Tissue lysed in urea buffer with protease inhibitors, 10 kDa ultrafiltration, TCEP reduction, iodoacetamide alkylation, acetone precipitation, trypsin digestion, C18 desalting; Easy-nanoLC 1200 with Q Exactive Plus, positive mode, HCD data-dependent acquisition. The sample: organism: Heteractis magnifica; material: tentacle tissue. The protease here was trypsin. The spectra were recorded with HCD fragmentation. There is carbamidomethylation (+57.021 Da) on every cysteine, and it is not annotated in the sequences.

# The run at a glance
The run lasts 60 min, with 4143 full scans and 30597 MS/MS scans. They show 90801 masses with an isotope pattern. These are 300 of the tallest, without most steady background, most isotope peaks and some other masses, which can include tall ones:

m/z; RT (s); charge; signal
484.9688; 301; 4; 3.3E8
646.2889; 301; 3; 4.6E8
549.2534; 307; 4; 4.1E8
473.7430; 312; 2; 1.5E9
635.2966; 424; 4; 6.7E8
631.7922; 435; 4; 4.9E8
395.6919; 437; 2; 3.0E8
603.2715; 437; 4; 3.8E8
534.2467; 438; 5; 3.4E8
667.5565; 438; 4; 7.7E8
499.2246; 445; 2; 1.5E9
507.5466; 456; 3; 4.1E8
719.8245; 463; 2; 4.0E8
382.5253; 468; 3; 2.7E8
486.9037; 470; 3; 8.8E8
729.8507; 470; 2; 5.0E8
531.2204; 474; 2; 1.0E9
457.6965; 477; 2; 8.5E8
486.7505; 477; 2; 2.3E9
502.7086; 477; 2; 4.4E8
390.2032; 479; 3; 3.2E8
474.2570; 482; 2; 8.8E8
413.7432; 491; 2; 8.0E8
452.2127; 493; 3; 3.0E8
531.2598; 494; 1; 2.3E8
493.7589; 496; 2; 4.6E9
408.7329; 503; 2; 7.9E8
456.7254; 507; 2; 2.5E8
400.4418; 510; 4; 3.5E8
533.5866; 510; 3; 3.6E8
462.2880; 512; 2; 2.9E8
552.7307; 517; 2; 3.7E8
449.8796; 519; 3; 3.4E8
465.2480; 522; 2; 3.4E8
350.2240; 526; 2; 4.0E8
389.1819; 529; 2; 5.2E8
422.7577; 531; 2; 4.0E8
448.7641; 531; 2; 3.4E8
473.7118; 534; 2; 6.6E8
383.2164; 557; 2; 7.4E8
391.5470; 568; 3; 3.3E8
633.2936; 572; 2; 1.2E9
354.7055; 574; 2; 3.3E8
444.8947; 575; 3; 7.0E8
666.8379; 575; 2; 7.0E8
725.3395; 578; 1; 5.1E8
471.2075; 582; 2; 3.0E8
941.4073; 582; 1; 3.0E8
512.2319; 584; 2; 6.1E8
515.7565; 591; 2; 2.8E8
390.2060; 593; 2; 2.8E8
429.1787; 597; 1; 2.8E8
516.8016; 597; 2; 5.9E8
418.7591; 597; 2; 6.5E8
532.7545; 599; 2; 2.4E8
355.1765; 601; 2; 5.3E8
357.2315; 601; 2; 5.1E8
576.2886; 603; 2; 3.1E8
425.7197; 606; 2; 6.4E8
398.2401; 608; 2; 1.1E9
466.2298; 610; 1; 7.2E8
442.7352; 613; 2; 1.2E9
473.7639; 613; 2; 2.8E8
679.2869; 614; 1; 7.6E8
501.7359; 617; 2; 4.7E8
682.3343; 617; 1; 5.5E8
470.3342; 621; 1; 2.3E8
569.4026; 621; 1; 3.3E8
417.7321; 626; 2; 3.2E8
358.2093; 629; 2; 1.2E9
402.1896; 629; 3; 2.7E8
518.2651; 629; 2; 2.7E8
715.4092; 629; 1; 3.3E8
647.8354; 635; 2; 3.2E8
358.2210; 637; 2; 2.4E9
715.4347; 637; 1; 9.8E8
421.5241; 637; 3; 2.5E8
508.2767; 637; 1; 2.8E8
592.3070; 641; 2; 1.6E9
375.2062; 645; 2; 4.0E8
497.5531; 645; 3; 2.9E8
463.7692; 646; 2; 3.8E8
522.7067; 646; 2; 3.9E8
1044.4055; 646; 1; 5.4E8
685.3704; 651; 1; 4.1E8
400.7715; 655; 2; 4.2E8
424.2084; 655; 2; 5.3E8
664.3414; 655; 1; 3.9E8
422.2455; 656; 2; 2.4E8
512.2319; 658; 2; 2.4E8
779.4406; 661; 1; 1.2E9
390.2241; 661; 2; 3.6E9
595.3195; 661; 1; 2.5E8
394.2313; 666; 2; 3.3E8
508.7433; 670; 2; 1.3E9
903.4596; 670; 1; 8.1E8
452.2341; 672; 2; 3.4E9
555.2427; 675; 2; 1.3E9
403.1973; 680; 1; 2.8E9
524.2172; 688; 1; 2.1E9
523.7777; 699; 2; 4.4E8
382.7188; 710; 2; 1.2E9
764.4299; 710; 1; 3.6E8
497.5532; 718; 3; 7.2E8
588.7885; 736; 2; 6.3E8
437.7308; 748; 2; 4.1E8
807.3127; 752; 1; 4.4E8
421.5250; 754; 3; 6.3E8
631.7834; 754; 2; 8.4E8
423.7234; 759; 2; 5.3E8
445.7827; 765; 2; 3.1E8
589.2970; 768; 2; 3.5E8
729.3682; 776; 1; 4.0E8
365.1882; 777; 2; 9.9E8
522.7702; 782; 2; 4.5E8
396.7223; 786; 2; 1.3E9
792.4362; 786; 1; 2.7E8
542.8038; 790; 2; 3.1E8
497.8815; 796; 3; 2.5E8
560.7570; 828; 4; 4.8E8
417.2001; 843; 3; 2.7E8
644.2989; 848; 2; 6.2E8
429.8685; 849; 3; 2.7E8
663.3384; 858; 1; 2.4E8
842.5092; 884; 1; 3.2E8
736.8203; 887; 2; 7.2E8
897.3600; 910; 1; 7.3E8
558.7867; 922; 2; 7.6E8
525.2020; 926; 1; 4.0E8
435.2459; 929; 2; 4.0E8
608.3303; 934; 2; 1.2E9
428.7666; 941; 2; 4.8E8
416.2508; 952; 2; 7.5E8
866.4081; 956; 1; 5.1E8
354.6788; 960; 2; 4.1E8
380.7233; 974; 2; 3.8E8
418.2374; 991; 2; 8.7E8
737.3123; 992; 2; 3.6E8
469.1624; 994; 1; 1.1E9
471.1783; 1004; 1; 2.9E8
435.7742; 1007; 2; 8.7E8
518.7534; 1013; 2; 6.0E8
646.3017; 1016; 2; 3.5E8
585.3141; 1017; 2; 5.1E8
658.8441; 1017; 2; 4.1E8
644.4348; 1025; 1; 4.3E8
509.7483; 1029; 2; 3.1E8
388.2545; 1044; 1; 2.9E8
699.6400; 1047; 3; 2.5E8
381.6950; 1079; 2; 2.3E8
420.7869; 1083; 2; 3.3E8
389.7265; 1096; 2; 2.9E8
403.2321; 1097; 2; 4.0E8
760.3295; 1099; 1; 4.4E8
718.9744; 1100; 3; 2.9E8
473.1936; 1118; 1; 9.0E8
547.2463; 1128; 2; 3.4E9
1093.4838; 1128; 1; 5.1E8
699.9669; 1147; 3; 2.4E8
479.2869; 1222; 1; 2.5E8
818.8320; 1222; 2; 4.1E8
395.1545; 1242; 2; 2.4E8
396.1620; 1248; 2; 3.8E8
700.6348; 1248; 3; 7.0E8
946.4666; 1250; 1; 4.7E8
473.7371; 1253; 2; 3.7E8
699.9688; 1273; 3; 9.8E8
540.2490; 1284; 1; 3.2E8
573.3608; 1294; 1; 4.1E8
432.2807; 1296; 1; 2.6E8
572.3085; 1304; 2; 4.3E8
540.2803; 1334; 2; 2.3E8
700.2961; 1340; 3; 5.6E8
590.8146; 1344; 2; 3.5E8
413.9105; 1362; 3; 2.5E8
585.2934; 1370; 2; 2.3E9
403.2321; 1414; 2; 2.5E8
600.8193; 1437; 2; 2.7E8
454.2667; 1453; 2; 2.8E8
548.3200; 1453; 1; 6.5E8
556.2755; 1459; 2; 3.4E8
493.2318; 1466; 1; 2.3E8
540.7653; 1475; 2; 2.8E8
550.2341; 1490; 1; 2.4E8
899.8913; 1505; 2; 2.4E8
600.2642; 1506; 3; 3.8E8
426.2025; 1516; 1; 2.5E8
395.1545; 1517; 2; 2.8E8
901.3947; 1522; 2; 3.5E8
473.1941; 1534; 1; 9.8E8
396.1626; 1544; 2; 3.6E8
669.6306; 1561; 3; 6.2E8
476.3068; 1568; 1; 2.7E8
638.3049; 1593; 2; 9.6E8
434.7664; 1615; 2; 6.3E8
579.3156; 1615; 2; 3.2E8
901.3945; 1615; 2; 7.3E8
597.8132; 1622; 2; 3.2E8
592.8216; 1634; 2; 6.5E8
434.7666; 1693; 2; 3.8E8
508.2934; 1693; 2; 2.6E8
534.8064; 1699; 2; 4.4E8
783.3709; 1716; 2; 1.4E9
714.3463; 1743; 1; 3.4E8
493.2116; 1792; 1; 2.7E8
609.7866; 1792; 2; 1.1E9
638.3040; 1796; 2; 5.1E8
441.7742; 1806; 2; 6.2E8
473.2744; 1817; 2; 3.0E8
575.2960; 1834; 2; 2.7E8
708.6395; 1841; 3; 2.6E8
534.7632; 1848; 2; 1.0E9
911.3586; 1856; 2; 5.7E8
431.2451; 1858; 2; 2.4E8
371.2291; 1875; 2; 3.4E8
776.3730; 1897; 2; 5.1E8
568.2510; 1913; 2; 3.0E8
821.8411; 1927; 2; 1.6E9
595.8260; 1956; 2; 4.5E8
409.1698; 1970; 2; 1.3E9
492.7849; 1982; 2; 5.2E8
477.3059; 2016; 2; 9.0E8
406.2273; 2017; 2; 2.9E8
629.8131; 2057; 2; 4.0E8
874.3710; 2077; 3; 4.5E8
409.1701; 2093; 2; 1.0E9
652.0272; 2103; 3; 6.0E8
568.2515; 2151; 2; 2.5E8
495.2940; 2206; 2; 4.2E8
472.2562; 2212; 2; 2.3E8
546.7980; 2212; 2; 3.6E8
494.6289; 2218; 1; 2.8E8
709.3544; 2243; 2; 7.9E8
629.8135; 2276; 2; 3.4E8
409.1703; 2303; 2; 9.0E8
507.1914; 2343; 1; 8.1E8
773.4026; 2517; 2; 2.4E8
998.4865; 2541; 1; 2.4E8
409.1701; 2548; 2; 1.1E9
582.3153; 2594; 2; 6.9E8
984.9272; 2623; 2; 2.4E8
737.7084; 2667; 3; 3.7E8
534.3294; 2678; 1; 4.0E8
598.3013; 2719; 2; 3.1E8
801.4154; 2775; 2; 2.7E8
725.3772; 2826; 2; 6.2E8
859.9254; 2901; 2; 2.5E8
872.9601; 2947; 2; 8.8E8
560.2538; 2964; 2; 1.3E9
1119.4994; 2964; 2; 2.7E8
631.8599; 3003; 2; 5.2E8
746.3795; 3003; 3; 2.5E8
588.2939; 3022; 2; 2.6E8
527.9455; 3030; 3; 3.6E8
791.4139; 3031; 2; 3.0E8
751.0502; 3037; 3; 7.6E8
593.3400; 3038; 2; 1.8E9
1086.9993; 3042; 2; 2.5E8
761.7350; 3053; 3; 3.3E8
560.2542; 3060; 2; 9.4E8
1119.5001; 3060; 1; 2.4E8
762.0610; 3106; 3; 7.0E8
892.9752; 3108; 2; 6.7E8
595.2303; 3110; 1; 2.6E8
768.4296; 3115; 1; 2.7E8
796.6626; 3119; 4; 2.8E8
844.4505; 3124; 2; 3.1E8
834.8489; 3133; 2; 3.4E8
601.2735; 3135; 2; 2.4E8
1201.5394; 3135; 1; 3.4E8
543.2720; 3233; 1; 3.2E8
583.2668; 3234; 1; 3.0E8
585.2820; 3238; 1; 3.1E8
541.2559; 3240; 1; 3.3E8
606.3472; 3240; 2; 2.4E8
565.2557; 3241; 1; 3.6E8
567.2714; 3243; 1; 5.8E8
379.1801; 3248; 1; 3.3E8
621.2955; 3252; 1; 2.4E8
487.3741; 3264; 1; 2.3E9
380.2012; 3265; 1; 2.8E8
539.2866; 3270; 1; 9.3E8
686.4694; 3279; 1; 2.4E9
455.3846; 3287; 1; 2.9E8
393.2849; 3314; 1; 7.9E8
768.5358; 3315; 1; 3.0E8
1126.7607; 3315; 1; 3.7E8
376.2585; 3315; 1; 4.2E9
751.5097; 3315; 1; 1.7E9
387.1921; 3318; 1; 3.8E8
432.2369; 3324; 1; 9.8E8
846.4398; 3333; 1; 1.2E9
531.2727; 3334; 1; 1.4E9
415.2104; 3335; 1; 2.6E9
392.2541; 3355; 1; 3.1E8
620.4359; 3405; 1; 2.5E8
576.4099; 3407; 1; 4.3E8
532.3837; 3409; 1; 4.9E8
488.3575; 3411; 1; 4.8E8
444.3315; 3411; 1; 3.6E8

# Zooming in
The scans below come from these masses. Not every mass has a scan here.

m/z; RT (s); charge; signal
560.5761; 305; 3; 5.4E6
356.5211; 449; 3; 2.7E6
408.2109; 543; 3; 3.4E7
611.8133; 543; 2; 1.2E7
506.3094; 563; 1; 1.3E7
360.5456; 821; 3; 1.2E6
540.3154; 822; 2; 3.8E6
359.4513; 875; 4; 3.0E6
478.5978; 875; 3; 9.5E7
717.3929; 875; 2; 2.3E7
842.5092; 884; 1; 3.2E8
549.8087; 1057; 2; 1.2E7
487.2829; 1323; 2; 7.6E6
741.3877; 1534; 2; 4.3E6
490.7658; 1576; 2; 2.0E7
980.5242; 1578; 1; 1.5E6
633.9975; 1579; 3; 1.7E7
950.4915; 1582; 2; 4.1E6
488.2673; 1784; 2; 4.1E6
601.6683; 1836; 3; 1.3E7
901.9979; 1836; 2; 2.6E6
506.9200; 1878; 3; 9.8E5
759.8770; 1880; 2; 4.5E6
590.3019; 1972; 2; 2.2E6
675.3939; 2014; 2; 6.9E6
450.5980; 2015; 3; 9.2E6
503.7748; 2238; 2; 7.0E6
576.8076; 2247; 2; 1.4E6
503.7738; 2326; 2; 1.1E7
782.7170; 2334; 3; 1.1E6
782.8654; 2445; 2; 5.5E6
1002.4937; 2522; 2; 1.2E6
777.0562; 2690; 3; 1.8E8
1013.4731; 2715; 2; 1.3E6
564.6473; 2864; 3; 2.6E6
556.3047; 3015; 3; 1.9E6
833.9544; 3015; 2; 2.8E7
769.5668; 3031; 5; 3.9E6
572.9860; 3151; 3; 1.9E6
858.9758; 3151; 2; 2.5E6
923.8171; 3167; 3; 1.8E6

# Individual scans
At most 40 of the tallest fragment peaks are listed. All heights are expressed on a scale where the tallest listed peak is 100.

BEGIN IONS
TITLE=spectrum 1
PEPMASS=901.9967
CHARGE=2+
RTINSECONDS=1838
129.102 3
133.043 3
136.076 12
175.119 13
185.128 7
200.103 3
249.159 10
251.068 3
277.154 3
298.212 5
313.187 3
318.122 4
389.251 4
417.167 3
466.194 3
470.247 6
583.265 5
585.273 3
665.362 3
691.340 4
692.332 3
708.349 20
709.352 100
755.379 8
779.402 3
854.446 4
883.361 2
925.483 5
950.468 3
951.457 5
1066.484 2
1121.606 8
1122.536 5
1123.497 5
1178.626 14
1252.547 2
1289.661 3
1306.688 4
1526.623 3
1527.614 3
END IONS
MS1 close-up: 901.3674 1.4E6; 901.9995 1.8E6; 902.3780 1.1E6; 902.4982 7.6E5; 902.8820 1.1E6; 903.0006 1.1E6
Best hit: LAIAQQGPVAVGIDASHR, almost certain, 99%
Explained peaks:
175.119	y(1)
185.128	b(2)
200.103	int(AQ)
298.212	b(3)
313.187	int(IAQ)
470.247	y(4)
585.273	y(5)
665.362	b(7)-NH3
755.379	y(7)
854.446	y(8)
925.483	y(9)
1121.606	y(11)
1178.626	y(12)
1289.661	y(13)-NH3
1306.688	y(13)

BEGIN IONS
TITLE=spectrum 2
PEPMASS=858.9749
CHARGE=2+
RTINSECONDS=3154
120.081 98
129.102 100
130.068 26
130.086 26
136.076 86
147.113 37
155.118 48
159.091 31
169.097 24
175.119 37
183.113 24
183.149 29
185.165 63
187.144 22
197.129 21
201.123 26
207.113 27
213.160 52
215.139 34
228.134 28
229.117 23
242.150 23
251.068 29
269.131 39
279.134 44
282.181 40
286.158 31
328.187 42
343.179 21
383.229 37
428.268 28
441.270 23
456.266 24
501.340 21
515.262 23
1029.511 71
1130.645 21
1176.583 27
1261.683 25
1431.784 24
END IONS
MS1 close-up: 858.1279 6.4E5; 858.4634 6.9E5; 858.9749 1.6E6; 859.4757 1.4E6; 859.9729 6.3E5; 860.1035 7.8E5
Best hit: (+26)-MKGIMTSAGEAILQIK, less likely, 30%
Explained peaks:
129.102	y(1)-H2O
130.068	a(1)
130.086	y(1)-NH3
147.113	y(1)
269.131	b(2)-NH3
286.158	b(2)
343.179	b(3)
428.268	a(4)
456.266	b(4)
501.340	y(4)
1130.645	y(11)
1261.683	y(12)
1431.784	y(14)

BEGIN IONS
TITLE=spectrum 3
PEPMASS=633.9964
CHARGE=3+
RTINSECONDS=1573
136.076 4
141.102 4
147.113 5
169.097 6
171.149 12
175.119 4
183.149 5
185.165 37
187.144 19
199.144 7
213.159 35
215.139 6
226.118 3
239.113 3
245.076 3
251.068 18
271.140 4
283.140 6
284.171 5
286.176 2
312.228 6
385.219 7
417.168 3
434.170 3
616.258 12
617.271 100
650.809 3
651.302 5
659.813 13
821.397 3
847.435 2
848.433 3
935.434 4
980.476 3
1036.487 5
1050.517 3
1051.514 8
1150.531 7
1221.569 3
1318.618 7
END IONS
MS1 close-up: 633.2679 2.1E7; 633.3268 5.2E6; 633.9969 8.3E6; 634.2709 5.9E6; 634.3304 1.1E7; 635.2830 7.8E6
Best hit: VLVVGNPANTNCYITHK, almost certain, 99%
Explained peaks:
136.076	immonium Y
147.113	y(1)
185.165	a(2)
213.159	b(2)
271.140	int(VGN)
283.140	int(NPA)
284.171	y(2)
312.228	b(3)
385.219	y(3)
650.809	y(11)-H2O++
651.302	y(11)-NH3++
659.813	y(11)++
821.397	y(6)
935.434	y(7)
1036.487	y(8)
1150.531	y(9)
1221.569	y(10)
1318.618	y(11)

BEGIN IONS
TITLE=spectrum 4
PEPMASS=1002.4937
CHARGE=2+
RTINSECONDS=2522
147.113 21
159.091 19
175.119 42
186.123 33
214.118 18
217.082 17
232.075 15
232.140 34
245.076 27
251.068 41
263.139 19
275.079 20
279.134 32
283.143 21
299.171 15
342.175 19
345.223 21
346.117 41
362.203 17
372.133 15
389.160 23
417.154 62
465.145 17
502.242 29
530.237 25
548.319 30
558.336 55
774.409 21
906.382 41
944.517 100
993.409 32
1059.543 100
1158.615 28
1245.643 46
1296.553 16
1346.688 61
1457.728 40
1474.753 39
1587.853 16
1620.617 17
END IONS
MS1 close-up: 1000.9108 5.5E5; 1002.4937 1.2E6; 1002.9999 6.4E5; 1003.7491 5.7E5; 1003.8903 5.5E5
Best hit: ACGGAIQTSVNGLTDDVLGR, almost certain, 99%
Explained peaks:
175.119	y(1)
186.123	int(VN-CO)
214.118	int(VN)
217.082	int(TD)
232.075	b(2)
232.140	y(2)
275.079	int(CGG)
299.171	int(GGAI)
345.223	y(3)
346.117	b(4)
389.160	a(5)
417.154	b(5)
502.242	a(6)
530.237	b(6)
1059.543	y(10)
1158.615	y(11)
1245.643	y(12)
1346.688	y(13)
1457.728	y(14)-NH3
1474.753	y(14)

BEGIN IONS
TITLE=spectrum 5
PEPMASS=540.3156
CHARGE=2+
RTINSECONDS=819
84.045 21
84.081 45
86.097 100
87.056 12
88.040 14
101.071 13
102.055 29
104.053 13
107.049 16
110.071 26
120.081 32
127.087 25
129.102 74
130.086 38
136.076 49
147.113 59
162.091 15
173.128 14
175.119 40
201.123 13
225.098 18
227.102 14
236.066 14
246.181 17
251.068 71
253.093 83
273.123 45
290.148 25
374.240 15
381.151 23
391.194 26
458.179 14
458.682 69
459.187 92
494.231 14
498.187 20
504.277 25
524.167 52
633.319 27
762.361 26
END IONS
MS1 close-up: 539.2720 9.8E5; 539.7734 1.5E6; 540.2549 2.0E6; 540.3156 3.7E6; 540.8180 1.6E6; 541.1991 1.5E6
Best hit: DHQLIVGAVK, almost certain, 99%
Explained peaks:
84.045	immonium Q-NH3
84.081	immonium K-NH3
86.097	immonium L/I
88.040	a(1)
101.071	immonium Q
110.071	immonium H
129.102	y(1)-H2O
130.086	y(1)-NH3
147.113	y(1)
225.098	a(2)
246.181	y(2)
253.093	b(2)
374.240	y(4)
381.151	b(3)
494.231	b(4)

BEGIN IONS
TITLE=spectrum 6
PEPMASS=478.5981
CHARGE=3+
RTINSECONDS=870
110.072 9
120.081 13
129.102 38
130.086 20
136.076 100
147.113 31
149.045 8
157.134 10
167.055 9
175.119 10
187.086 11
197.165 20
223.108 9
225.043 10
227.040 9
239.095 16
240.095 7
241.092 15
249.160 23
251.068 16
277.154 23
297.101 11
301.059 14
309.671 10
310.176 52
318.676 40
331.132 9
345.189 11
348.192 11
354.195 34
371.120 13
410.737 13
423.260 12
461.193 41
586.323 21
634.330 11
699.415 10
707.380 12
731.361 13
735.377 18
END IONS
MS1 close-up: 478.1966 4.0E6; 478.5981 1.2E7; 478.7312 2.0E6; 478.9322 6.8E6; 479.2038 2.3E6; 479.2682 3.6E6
Best hit: RKESYAIYIYK, almost certain, 99%
Explained peaks:
129.102	y(1)-H2O
130.086	y(1)-NH3
136.076	immonium Y
147.113	y(1)
310.176	y(2)
348.192	int(YAI)
423.260	y(3)
586.323	y(4)
707.380	a(6)
735.377	b(6)

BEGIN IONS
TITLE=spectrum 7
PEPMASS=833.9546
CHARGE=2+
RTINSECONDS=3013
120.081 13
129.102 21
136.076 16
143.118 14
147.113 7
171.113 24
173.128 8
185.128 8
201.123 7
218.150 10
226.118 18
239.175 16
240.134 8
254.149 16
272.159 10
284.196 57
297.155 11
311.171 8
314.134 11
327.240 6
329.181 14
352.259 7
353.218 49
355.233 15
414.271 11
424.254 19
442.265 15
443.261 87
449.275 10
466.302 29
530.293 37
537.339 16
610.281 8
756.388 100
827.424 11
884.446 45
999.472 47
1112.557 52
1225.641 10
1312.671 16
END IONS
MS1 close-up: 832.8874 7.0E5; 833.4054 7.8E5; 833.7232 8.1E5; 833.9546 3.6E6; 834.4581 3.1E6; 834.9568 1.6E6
Best hit: GLLASIIDGAPESPQAK, almost certain, 99%
Explained peaks:
129.102	y(1)-H2O
143.118	a(2)
147.113	y(1)
171.113	b(2)
185.128	int(LA)
201.123	y(2)-NH3
218.150	y(2)
226.118	int(PQ)
254.149	int(LAS-H2O)
272.159	int(LAS)
284.196	b(3)
297.155	int(PQA)
314.134	int(PES)
327.240	a(4)
329.181	y(3)-NH3
355.233	b(4)
414.271	a(5)
424.254	b(5)-H2O
442.265	b(5)
443.261	y(4)
530.293	y(5)
537.339	b(6)-H2O
610.281	int(PESPQA)
756.388	y(7)
827.424	y(8)
884.446	y(9)
999.472	y(10)
1112.557	y(11)
1225.641	y(12)
1312.671	y(13)

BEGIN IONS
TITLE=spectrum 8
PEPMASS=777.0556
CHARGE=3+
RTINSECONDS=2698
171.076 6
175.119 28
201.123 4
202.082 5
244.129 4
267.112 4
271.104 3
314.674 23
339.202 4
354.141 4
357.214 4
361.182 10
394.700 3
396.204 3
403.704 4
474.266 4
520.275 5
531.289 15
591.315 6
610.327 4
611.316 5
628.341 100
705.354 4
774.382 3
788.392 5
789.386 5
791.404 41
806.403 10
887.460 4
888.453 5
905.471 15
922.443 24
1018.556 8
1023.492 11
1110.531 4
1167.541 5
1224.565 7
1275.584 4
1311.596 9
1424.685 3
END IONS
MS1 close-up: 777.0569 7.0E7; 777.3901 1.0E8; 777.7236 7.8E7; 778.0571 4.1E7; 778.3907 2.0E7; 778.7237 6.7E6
Best hit: KDLYANTVLSGGSTMYPGIADR, almost certain, 99%
Explained peaks:
175.119	y(1)
201.123	int(TV)
202.082	int(SGG)
244.129	b(2)
314.674	y(6)++
339.202	b(3)-H2O
357.214	b(3)
361.182	y(3)
394.700	b(7)-H2O++
396.204	y(7)++
403.704	b(7)++
474.266	y(4)
520.275	b(4)
531.289	y(5)
591.315	b(5)
611.316	y(6)-NH3
628.341	y(6)
705.354	b(6)
774.382	y(7)-NH3
788.392	b(7)-H2O
791.404	y(7)
806.403	b(7)
887.460	b(8)-H2O
888.453	b(8)-NH3
905.471	b(8)
922.443	y(8)
1018.556	b(9)
1023.492	y(9)
1110.531	y(10)
1167.541	y(11)
1224.565	y(12)
1311.596	y(13)
1424.685	y(14)

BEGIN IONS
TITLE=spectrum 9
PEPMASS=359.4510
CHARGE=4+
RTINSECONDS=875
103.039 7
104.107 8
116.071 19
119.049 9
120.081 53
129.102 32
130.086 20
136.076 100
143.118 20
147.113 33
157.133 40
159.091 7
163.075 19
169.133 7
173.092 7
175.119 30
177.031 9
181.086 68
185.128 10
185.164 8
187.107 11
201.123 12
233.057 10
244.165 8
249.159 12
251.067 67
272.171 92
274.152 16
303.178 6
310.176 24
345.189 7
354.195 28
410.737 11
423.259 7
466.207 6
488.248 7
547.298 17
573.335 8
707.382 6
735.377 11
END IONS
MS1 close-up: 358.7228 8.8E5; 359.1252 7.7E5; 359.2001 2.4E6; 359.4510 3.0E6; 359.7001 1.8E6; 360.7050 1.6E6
Best hit: RKESYAIYIYK via the M+1 peak, more likely than not, 75%
Explained peaks:
129.102	y(1)-H2O
130.086	y(1)-NH3
136.076	immonium Y
147.113	y(1)
310.176	y(2)
423.259	y(3)
707.382	a(6)
735.377	b(6)

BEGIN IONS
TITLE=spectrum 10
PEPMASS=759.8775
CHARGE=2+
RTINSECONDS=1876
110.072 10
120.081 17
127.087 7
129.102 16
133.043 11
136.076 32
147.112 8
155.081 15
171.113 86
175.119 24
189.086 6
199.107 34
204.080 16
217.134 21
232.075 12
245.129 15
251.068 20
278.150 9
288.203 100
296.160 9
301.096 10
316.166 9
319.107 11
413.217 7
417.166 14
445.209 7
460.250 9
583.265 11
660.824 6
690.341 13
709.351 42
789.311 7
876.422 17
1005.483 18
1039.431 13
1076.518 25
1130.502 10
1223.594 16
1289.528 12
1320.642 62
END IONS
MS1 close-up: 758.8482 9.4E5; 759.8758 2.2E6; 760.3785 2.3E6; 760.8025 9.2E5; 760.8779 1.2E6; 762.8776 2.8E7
Best hit: TPPFAESVTEGDIR, almost certain, 99%
Explained peaks:
120.081	immonium F
171.113	a(2)
175.119	y(1)
199.107	b(2)
217.134	int(PF-CO)
245.129	int(PF)
278.150	b(3)-H2O
288.203	y(2)
296.160	b(3)
316.166	int(PFA)
413.217	int(PPFA)
445.209	int(PFAE)
460.250	y(4)
660.824	y(12)++
690.341	y(6)
709.351	y(13)++
1005.483	y(9)
1076.518	y(10)
1223.594	y(11)
1320.642	y(12)

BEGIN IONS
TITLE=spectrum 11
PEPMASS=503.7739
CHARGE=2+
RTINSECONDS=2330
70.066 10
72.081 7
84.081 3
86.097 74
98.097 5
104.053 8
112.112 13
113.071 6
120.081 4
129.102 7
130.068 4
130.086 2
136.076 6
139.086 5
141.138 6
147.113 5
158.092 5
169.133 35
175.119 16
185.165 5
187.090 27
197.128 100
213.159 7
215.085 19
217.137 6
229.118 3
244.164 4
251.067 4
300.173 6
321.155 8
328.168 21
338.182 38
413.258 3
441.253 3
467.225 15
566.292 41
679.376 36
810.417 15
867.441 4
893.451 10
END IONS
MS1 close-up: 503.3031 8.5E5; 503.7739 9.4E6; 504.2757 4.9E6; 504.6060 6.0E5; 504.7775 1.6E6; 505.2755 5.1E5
Best hit: (+26)-LGMIVEYR, highly likely, 90%
Explained peaks:
72.081	immonium V
86.097	immonium L/I
104.053	immonium M
112.112	a(1)
136.076	immonium Y
158.092	y(1)-NH3
169.133	a(2)
175.119	y(1)
185.165	int(IV-CO)
197.128	b(2)
213.159	int(IV)
229.118	int(VE)
300.173	a(3)
321.155	y(2)-NH3
328.168	b(3)
338.182	y(2)
413.258	a(4)
441.253	b(4)
467.225	y(3)
566.292	y(4)
679.376	y(5)
810.417	y(6)
867.441	y(7)

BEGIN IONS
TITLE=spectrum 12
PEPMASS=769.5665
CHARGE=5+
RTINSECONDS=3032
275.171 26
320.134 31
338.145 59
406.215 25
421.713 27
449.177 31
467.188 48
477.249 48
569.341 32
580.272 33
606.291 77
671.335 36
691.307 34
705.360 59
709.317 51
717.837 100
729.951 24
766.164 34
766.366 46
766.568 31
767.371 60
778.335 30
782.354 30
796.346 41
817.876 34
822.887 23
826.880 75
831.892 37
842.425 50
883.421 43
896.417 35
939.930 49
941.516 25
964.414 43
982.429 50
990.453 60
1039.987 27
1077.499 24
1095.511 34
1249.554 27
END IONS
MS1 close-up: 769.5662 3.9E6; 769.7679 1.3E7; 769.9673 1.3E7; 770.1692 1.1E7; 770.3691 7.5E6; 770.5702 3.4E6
Best hit: EAHELESWINDKEAIVTSEEVGKDYEHVEAMQK, almost certain, 99%
Explained peaks:
275.171	y(2)
320.134	b(3)-H2O
338.145	b(3)
406.215	y(3)
421.713	y(7)++
449.177	b(4)-H2O
467.188	b(4)
477.249	y(4)
580.272	b(5)
606.291	y(5)
691.307	b(6)-H2O
705.360	y(6)
709.317	b(6)
717.837	y(12)++
766.164	prec-NH3^5
766.366	prec-NH3^5 isotope
766.568	prec-NH3^5 2nd isotope
767.371	y(13)++
778.335	b(7)-H2O
782.354	b(13)-H2O++
796.346	b(7)
817.876	b(14)-H2O++
822.887	y(14)-H2O++
826.880	b(14)++
831.892	y(14)++
842.425	y(7)
883.421	b(15)++
896.417	y(15)++
939.930	y(16)++
964.414	b(8)-H2O
982.429	b(8)
990.453	y(17)++
1039.987	y(18)++
1077.499	b(9)-H2O
1095.511	b(9)
1249.554	y(10)

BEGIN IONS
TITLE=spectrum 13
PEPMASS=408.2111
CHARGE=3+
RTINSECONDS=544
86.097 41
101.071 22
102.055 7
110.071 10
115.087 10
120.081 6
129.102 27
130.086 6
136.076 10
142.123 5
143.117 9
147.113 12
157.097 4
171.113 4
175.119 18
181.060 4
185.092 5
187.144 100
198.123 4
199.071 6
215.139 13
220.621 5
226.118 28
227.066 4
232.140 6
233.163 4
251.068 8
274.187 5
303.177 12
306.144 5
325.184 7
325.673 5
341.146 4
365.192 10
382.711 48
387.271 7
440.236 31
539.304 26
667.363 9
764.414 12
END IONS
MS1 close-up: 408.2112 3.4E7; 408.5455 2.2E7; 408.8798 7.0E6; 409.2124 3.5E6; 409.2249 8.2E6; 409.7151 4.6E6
Best hit: TLEDPQVHAGR, almost certain, 99%
Explained peaks:
86.097	immonium L/I
101.071	immonium Q
102.055	immonium E
110.071	immonium H
175.119	y(1)
187.144	a(2)
198.123	int(PQ-CO)
215.139	b(2)
220.621	y(4)++
226.118	int(PQ)
232.140	y(2)
303.177	y(3)
325.184	int(PQV)
325.673	y(6)-NH3++
341.146	int(DPQ)
365.192	int(QVH)
382.711	y(7)++
440.236	y(4)
539.304	y(5)
667.363	y(6)
764.414	y(7)

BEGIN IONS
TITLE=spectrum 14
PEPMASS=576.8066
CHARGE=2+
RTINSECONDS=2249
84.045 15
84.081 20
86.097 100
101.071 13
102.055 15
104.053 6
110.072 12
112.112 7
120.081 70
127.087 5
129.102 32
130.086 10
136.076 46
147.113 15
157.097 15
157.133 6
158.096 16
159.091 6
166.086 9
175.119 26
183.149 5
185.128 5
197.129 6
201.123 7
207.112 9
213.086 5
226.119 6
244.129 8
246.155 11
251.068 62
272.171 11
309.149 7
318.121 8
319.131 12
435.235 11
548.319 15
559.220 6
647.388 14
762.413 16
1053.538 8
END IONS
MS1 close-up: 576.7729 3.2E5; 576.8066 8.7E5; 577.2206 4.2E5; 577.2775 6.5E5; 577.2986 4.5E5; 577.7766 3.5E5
Best hit: VGSFDVLYPR, almost certain, 99%
Explained peaks:
86.097	immonium L/I
120.081	immonium F
129.102	a(2)
136.076	immonium Y
157.097	b(2)
175.119	y(1)
226.119	b(3)-H2O
244.129	b(3)
272.171	y(2)
435.235	y(3)
548.319	y(4)
647.388	y(5)
762.413	y(6)
1053.538	y(9)

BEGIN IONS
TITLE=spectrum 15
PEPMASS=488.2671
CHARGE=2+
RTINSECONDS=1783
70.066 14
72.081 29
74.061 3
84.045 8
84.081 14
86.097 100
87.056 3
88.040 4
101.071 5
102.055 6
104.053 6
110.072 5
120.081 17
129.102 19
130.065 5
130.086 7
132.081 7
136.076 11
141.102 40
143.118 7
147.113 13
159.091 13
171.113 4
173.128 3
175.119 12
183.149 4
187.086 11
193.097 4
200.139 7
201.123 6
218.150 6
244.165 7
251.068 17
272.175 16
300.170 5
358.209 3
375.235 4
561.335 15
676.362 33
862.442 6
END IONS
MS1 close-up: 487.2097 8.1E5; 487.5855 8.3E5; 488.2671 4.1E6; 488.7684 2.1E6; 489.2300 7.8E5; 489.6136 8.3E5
Best hit: LWDSVSLR, almost certain, 98%
Explained peaks:
72.081	immonium V
86.097	immonium L/I
88.040	immonium D
159.091	immonium W
173.128	int(SL-CO)
175.119	y(1)
201.123	int(SL)
272.175	a(2)
300.170	b(2)
358.209	y(3)-NH3
375.235	y(3)
561.335	y(5)
676.362	y(6)
862.442	y(7)

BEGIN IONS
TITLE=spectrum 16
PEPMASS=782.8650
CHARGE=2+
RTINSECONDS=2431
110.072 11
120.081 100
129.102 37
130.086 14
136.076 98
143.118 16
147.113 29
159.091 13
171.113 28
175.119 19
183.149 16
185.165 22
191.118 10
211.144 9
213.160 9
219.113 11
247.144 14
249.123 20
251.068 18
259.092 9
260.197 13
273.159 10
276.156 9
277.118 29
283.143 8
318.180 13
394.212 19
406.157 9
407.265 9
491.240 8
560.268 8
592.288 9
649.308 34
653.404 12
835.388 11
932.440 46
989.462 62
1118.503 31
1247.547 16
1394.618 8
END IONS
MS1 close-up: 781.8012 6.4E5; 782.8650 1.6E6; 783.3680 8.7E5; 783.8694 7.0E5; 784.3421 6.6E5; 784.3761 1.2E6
Best hit: VAFEEGPWGTMNAR, almost certain, 99%
Explained peaks:
120.081	immonium F
143.118	a(2)
159.091	immonium W
171.113	b(2)
175.119	y(1)
191.118	int(AF-CO)
219.113	int(AF)
249.123	int(FE-CO)
259.092	int(EE)
277.118	int(FE)
318.180	b(3)
491.240	y(4)
592.288	y(5)
649.308	y(6)
835.388	y(7)
932.440	y(8)
989.462	y(9)
1118.503	y(10)
1247.547	y(11)
1394.618	y(12)

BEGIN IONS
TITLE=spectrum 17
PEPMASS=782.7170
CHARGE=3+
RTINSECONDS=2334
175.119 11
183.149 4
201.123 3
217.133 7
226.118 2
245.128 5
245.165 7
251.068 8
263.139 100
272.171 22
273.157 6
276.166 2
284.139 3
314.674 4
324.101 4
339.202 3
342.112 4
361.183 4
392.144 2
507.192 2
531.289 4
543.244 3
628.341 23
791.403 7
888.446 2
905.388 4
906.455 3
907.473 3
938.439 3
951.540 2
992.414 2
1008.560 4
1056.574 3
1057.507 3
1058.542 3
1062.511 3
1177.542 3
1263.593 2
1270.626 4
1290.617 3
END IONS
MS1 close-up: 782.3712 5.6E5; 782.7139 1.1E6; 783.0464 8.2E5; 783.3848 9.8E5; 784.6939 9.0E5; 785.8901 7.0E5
Compared with scan 8, the neutral mass is about 16.98 Da heavier. Recurring here: scan 8's y(1), y(3), y(5), y(6), y(6)++ and y(7).
Best hit: KDLYAN(deam)TVLSGGSTM(ox)YPGIADR, more likely than not, 80%
Explained peaks:
175.119	y(1)
226.118	b(2)-H2O
314.674	y(6)++
339.202	b(3)-H2O
361.183	y(3)
531.289	y(5)
628.341	y(6)
791.403	y(7)
888.446	b(8)-H2O
906.455	b(8)
938.439	y(8)
1263.593	y(13)-CH4SO
1290.617	b(13)-NH3

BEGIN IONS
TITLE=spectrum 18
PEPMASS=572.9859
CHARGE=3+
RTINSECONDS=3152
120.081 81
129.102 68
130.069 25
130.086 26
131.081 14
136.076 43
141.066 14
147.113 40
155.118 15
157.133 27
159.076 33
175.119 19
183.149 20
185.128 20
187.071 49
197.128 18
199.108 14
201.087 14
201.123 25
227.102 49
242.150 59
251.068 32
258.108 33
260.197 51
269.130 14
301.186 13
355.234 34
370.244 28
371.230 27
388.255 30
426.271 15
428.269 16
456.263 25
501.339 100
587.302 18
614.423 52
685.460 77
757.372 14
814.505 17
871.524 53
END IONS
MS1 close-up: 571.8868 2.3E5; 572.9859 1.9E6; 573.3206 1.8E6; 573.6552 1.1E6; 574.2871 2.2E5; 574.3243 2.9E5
Best hit: (+26)-MKGIMTSAGEAILQIK, more likely than not, 80%
Explained peaks:
129.102	y(1)-H2O
130.069	a(1)
130.086	y(1)-NH3
131.081	int(SA-CO)
141.066	int(SA-H2O)
147.113	y(1)
157.133	int(AI-CO)
159.076	int(SA)
185.128	int(AI)
187.071	int(GE)
201.087	int(EA)
242.150	int(LQ)
258.108	int(AGE)
260.197	y(2)
269.130	b(2)-NH3
355.234	int(ILQ)
370.244	y(3)-H2O
371.230	y(3)-NH3
388.255	y(3)
426.271	int(AILQ)
428.269	a(4)
456.263	b(4)
501.339	y(4)
587.302	b(5)
614.423	y(5)
685.460	y(6)
757.372	b(7)-H2O
814.505	y(7)
871.524	y(8)

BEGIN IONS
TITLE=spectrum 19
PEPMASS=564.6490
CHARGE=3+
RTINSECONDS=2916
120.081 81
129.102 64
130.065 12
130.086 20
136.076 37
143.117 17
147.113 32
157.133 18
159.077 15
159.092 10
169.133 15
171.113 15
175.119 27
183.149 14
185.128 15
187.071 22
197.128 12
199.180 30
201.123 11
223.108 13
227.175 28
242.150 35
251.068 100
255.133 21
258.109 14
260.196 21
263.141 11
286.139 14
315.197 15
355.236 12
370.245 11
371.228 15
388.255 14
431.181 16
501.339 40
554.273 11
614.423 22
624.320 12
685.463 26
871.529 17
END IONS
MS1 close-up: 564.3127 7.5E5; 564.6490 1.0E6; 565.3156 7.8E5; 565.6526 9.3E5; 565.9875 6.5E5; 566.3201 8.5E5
Best hit: MKGIMTSAGEAILQIK via the M+1 peak, highly likely, 90%
Explained peaks:
129.102	y(1)-H2O
130.086	y(1)-NH3
147.113	y(1)
258.109	int(AGE)
260.196	y(2)
355.236	int(ILQ)
370.245	y(3)-H2O
371.228	y(3)-NH3
388.255	y(3)
501.339	y(4)
614.423	y(5)
685.463	y(6)
871.529	y(8)

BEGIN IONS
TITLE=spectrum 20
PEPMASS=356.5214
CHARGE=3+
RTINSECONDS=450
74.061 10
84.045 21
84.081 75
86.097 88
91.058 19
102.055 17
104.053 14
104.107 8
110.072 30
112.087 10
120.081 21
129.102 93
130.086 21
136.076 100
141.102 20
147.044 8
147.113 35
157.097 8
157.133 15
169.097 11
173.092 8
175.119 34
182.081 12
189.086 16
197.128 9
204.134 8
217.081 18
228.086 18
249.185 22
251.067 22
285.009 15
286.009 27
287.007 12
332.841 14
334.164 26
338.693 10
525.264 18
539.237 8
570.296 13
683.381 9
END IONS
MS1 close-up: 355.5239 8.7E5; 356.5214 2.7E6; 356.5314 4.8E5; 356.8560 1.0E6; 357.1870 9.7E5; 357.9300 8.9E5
Best hit: APSELSAHQK, highly likely, 90%
Explained peaks:
74.061	y(1)++
84.045	immonium E-H2O
84.081	immonium K-NH3
86.097	immonium L/I
102.055	immonium E
110.072	immonium H
129.102	y(1)-H2O
130.086	y(1)-NH3
141.102	a(2)
147.113	y(1)
169.097	b(2)
332.841	y(9)+++
570.296	y(5)
683.381	y(6)

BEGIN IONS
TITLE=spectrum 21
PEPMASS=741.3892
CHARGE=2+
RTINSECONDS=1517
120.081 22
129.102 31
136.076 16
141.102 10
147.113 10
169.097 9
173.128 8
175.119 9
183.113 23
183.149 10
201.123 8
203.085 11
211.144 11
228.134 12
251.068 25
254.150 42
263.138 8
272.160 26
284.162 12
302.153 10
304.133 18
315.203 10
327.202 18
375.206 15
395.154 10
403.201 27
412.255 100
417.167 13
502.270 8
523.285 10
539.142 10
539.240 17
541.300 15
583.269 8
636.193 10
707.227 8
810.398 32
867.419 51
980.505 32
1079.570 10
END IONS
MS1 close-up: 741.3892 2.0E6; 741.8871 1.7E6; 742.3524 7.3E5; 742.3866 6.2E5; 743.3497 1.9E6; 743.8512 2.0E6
Best hit: VTAMVLGPGDEPPAK, almost certain, 99%
Explained peaks:
129.102	y(1)-H2O
141.102	int(PA-CO)
147.113	y(1)
169.097	int(PA)
173.128	a(2)
183.113	b(2)-H2O
201.123	b(2)
203.085	int(AM)
254.150	b(3)-H2O
272.160	b(3)
302.153	int(AMV)
304.133	int(TAM)
315.203	y(3)
375.206	a(4)
403.201	b(4)
412.255	y(4)
502.270	b(5)
523.285	y(5)-H2O
541.300	y(5)
810.398	y(8)
867.419	y(9)
980.505	y(10)
1079.570	y(11)

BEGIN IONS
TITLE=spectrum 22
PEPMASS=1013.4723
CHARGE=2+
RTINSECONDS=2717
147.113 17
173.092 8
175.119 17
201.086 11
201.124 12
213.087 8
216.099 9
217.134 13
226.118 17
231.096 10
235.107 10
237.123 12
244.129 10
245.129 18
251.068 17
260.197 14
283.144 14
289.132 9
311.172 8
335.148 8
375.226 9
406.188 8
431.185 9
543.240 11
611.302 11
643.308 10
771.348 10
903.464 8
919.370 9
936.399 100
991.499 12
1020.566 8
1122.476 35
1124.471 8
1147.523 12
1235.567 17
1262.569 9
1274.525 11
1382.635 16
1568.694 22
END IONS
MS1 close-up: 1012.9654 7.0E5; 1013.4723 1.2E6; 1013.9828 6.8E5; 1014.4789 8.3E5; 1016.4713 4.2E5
Best hit: LDDNGKFLWPGFGENCR via the M+1 peak, highly likely, 90%
Explained peaks:
175.119	y(1)
201.124	a(2)
335.148	y(2)
431.185	y(3)-H2O
643.308	b(6)
903.464	b(8)
919.370	y(8)-NH3
936.399	y(8)
1122.476	y(9)
1235.567	y(10)
1382.635	y(11)

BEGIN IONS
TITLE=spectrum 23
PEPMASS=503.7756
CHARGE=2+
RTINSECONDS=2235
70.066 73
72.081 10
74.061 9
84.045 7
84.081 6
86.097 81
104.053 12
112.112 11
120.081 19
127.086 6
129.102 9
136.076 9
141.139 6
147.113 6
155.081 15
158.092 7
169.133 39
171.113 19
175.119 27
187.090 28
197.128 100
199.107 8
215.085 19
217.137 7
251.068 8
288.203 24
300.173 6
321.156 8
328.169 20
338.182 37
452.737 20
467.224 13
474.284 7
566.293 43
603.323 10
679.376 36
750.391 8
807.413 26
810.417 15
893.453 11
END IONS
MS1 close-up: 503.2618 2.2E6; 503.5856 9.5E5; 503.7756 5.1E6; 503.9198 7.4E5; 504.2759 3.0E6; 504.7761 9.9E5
The same precursor as scan 11, but 2 min earlier. Recurring here: scan 11's b(2), b(3), y(1), y(2), y(3), y(4), y(5) and y(6).
Best hit: (+26)-LGMIVEYR, more likely than not, 80%
Explained peaks:
72.081	immonium V
84.045	immonium E-H2O
86.097	immonium L/I
104.053	immonium M
112.112	a(1)
136.076	immonium Y
158.092	y(1)-NH3
169.133	a(2)
175.119	y(1)
197.128	b(2)
300.173	a(3)
321.156	y(2)-NH3
328.169	b(3)
338.182	y(2)
467.224	y(3)
566.293	y(4)
679.376	y(5)
810.417	y(6)

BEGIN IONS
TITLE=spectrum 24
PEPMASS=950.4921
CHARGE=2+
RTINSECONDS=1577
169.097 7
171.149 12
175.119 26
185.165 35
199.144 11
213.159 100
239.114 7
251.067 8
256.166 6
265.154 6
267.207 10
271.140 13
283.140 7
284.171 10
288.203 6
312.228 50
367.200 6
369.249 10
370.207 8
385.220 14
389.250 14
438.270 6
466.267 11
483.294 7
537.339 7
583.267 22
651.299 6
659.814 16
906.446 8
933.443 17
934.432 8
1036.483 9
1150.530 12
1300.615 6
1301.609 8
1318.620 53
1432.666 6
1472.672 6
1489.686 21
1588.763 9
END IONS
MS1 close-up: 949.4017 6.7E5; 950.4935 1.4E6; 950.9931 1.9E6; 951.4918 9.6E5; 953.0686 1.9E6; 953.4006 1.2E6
Same neutral mass as scan 3, at another charge and at about the same time. Recurring here: that scan's b(2), b(3), y(2), y(3), y(8), y(9), y(11) and y(11)++.
Best hit: VLVVGNPANTNCYITHK, almost certain, 99%
Explained peaks:
169.097	int(PA)
171.149	int(VV-CO)
185.165	a(2)
199.144	int(VV)
213.159	b(2)
239.114	int(TH)
256.166	int(VVG)
271.140	int(VGN)
283.140	int(NPA)
284.171	y(2)
312.228	b(3)
369.249	int(LVVG)
370.207	int(VVGN)
385.220	y(3)
651.299	y(11)-NH3++
659.814	y(11)++
1036.483	y(8)
1150.530	y(9)
1300.615	y(11)-H2O
1301.609	y(11)-H2O isotope
1318.620	y(11)
1432.666	y(12)
1489.686	y(13)
1588.763	y(14)

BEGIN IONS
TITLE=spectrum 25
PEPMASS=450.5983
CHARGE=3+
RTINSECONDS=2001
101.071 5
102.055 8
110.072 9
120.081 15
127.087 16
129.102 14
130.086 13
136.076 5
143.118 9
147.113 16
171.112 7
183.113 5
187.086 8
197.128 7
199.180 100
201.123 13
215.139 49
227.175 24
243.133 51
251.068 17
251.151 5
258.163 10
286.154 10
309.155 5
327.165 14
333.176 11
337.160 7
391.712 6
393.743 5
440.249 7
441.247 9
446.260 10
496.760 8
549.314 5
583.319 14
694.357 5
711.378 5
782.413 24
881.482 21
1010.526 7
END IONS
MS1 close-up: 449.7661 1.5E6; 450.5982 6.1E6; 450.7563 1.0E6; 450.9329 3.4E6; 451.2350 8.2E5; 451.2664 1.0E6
Best hit: LILEVAQHLGEK, almost certain, 99%
Explained peaks:
101.071	immonium Q
102.055	immonium E
110.072	immonium H
129.102	y(1)-H2O
130.086	y(1)-NH3
143.118	int(VA-CO)
147.113	y(1)
171.112	int(VA)
199.180	a(2)
215.139	int(LE-CO)
227.175	b(2)
243.133	int(LE)
251.151	int(HL)
333.176	y(3)
337.160	int(AQH)
391.712	y(7)++
441.247	y(8)++
446.260	y(4)
496.760	y(9)-H2O++
583.319	y(5)
694.357	y(6)-NH3
711.378	y(6)
782.413	y(7)
881.482	y(8)
1010.526	y(9)

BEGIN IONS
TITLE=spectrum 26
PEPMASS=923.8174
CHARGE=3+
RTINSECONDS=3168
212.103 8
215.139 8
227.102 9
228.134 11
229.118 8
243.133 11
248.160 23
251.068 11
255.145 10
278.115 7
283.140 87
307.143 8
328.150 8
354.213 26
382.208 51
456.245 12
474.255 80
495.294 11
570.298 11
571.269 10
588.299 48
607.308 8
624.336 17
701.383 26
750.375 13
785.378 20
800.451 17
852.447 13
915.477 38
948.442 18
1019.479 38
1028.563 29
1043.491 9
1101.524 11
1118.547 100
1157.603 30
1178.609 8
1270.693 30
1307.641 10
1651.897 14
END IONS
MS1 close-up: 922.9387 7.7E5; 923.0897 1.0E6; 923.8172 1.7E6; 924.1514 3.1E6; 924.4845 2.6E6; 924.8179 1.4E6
Best hit: KQNLDDAYAVPANVLEIDVINPETK, almost certain, 99%
Explained peaks:
212.103	int(NP)
215.139	int(LE-CO)
227.102	int(PE)
228.134	int(NL)
229.118	y(4)-NH3++
243.133	int(LE)
248.160	y(2)
283.140	int(PAN)
328.150	int(PET)
382.208	int(VPAN)
456.245	y(4)-H2O
474.255	y(4)
495.294	int(PANVL)
571.269	y(5)-NH3
588.299	y(5)
624.336	int(PANVLE)
701.383	y(6)
750.375	b(14)++
785.378	b(7)
800.451	y(7)
915.477	y(8)
948.442	b(8)
1019.479	b(9)
1028.563	y(9)
1101.524	b(10)-NH3
1118.547	b(10)
1157.603	y(10)
1270.693	y(11)
1651.897	y(15)

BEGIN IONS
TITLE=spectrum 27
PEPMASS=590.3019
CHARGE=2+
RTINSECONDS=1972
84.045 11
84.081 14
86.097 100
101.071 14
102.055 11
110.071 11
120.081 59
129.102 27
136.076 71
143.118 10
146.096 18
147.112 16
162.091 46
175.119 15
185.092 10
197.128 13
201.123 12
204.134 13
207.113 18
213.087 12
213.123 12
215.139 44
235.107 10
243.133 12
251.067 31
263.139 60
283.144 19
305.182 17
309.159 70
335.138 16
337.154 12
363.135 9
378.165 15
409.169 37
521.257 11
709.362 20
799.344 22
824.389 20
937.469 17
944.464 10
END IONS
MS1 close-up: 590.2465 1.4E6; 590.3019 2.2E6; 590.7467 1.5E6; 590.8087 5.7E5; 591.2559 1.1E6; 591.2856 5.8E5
Best hit: EILDSFNVSR, highly likely, 90%
Explained peaks:
84.045	immonium E-H2O
86.097	immonium L/I
102.055	a(1)
120.081	immonium F
175.119	y(1)
215.139	a(2)
243.133	b(2)
709.362	y(6)
824.389	y(7)
937.469	y(8)

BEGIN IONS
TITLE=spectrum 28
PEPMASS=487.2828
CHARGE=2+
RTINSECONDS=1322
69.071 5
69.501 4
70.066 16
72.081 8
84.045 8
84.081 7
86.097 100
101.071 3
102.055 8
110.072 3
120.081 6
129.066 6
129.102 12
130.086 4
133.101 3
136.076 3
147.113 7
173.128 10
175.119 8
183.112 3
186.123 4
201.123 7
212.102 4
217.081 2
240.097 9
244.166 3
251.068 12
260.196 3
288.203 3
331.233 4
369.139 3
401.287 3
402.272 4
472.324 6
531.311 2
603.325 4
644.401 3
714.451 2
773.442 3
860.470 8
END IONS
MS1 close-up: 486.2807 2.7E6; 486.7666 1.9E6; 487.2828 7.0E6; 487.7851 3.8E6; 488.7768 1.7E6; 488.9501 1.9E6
Best hit: ISELEAALK, almost certain, 99%
Explained peaks:
84.045	immonium E-H2O
84.081	immonium K-NH3
86.097	immonium L/I
102.055	immonium E
129.102	y(1)-H2O
130.086	y(1)-NH3
147.113	y(1)
173.128	a(2)
183.112	b(2)-H2O
201.123	b(2)
217.081	int(SE)
260.196	y(2)
331.233	y(3)
402.272	y(4)
531.311	y(5)
644.401	y(6)
773.442	y(7)
860.470	y(8)

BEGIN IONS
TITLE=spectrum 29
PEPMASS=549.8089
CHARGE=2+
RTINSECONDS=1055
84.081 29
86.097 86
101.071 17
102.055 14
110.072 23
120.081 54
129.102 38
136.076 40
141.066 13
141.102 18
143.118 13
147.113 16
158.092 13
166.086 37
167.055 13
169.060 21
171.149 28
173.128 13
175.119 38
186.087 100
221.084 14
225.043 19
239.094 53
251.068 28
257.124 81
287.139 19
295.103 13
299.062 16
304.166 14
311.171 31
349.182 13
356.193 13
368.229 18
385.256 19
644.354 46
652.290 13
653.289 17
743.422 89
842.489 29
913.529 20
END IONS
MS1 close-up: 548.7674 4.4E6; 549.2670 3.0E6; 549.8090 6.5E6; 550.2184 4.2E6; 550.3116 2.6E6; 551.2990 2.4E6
Best hit: ANAVVMQPIR, almost certain, 99%
Explained peaks:
86.097	immonium L/I
101.071	immonium Q
158.092	a(2)
169.060	b(2)-NH3
175.119	y(1)
186.087	b(2)
257.124	b(3)
356.193	b(4)
368.229	y(3)-NH3
385.256	y(3)
644.354	y(5)
743.422	y(6)
842.489	y(7)
913.529	y(8)

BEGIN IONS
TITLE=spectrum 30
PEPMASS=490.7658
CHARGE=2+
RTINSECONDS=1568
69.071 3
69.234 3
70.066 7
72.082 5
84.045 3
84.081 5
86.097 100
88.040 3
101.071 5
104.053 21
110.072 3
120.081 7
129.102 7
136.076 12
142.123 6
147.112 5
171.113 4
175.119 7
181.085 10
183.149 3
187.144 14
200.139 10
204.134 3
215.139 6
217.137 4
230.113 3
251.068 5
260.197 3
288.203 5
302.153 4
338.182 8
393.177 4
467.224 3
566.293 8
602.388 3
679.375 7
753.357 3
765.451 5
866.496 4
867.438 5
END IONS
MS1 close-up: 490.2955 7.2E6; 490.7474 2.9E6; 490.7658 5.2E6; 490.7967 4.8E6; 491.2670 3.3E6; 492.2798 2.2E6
Compared with scan 11, this peptide measures about 26.02 Da lighter. Shared peaks include scan 11's y(1), y(2), y(3), y(4), y(5) and y(7). Shifted by that mass: that scan's b(2) to 171.113, b(3) to 302.153.
Best hit: LGMIVEYR, almost certain, 99%
Explained peaks:
72.082	immonium V
84.045	immonium E-H2O
86.097	immonium L/I
104.053	immonium M
136.076	immonium Y
171.113	b(2)
175.119	y(1)
302.153	b(3)
338.182	y(2)
467.224	y(3)
566.293	y(4)
679.375	y(5)
867.438	y(7)

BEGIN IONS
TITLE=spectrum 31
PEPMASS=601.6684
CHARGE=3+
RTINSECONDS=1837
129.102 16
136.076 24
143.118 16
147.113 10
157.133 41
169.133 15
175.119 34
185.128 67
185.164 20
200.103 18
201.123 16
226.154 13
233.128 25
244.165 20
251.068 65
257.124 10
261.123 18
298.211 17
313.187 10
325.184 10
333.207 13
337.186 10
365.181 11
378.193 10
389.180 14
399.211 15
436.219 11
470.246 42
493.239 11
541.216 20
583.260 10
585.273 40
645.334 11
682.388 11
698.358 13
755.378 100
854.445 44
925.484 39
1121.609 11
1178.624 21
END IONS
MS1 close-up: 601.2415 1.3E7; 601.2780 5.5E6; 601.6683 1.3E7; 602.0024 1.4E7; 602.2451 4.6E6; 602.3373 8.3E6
The same neutral mass as scan 1, at another charge and at about the same time. Recurring here: scan 1's y(1), y(4), y(5), y(7), y(8), y(9), y(11) and y(12).
Best hit: LAIAQQGPVAVGIDASHR, almost certain, 99%
Explained peaks:
157.133	a(2)
175.119	y(1)
185.128	b(2)
200.103	int(AQ)
257.124	int(QQ)
298.211	b(3)
313.187	int(IAQ)
325.184	int(GPVA)
378.193	y(7)++
399.211	y(3)
470.246	y(4)
585.273	y(5)
645.334	y(13)-NH3++
682.388	b(7)
698.358	y(6)
755.378	y(7)
854.445	y(8)
925.484	y(9)
1121.609	y(11)
1178.624	y(12)

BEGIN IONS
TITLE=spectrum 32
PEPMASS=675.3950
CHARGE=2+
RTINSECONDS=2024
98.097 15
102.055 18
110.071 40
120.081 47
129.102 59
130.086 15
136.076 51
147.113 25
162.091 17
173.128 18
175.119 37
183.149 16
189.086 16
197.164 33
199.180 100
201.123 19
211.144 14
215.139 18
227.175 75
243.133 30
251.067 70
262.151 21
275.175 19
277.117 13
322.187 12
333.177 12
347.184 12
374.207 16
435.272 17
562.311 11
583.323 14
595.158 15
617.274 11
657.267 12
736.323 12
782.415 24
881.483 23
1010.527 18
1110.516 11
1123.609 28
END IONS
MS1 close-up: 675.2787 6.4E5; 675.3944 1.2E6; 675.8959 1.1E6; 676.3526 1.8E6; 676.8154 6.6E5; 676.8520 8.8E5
The same neutral mass as scan 25, in a different charge state and at about the same time. Recurring here: scan 25's b(2), y(1), y(3), y(5), y(7), y(8) and y(9).
Best hit: LILEVAQHLGEK, almost certain, 99%
Explained peaks:
102.055	immonium E
110.071	immonium H
129.102	y(1)-H2O
130.086	y(1)-NH3
147.113	y(1)
199.180	a(2)
227.175	b(2)
333.177	y(3)
347.184	y(6)-H2O++
562.311	y(10)++
583.323	y(5)
782.415	y(7)
881.483	y(8)
1010.527	y(9)
1123.609	y(10)

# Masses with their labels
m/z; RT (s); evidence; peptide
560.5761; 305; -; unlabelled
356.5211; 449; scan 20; APSELSAHQK
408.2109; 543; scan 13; TLEDPQVHAGR
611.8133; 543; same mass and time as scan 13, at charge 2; TLEDPQVHAGR
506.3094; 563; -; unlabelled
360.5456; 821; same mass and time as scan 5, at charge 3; DHQLIVGAVK
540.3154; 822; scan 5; DHQLIVGAVK
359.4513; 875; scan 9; RKESYAIYIYK via the M+1 peak (uncertain)
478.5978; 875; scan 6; RKESYAIYIYK
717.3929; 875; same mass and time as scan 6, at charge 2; RKESYAIYIYK
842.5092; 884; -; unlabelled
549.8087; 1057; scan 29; ANAVVMQPIR
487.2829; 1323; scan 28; ISELEAALK
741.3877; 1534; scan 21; VTAMVLGPGDEPPAK
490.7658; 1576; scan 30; LGMIVEYR
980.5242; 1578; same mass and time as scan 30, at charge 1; LGMIVEYR
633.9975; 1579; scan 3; VLVVGNPANTNCYITHK
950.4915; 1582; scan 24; VLVVGNPANTNCYITHK
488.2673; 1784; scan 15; LWDSVSLR
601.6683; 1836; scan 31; LAIAQQGPVAVGIDASHR
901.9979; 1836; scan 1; LAIAQQGPVAVGIDASHR
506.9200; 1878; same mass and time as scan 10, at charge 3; TPPFAESVTEGDIR
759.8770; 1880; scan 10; TPPFAESVTEGDIR
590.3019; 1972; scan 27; EILDSFNVSR
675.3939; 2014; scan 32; LILEVAQHLGEK
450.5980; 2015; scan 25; LILEVAQHLGEK
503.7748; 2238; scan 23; (+26)-LGMIVEYR (uncertain)
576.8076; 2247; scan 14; VGSFDVLYPR
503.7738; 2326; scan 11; (+26)-LGMIVEYR
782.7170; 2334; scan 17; KDLYAN(deam)TVLSGGSTM(ox)YPGIADR (uncertain)
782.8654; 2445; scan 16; VAFEEGPWGTMNAR
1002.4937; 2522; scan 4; ACGGAIQTSVNGLTDDVLGR
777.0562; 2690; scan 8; KDLYANTVLSGGSTMYPGIADR
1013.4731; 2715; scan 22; LDDNGKFLWPGFGENCR via the M+1 peak
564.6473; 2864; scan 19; MKGIMTSAGEAILQIK via the M+1 peak
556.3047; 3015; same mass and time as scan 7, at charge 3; GLLASIIDGAPESPQAK
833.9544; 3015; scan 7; GLLASIIDGAPESPQAK
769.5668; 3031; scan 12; EAHELESWINDKEAIVTSEEVGKDYEHVEAMQK
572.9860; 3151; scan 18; (+26)-MKGIMTSAGEAILQIK (uncertain)
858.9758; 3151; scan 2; (+26)-MKGIMTSAGEAILQIK (only a guess)
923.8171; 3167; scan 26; KQNLDDAYAVPANVLEIDVINPETK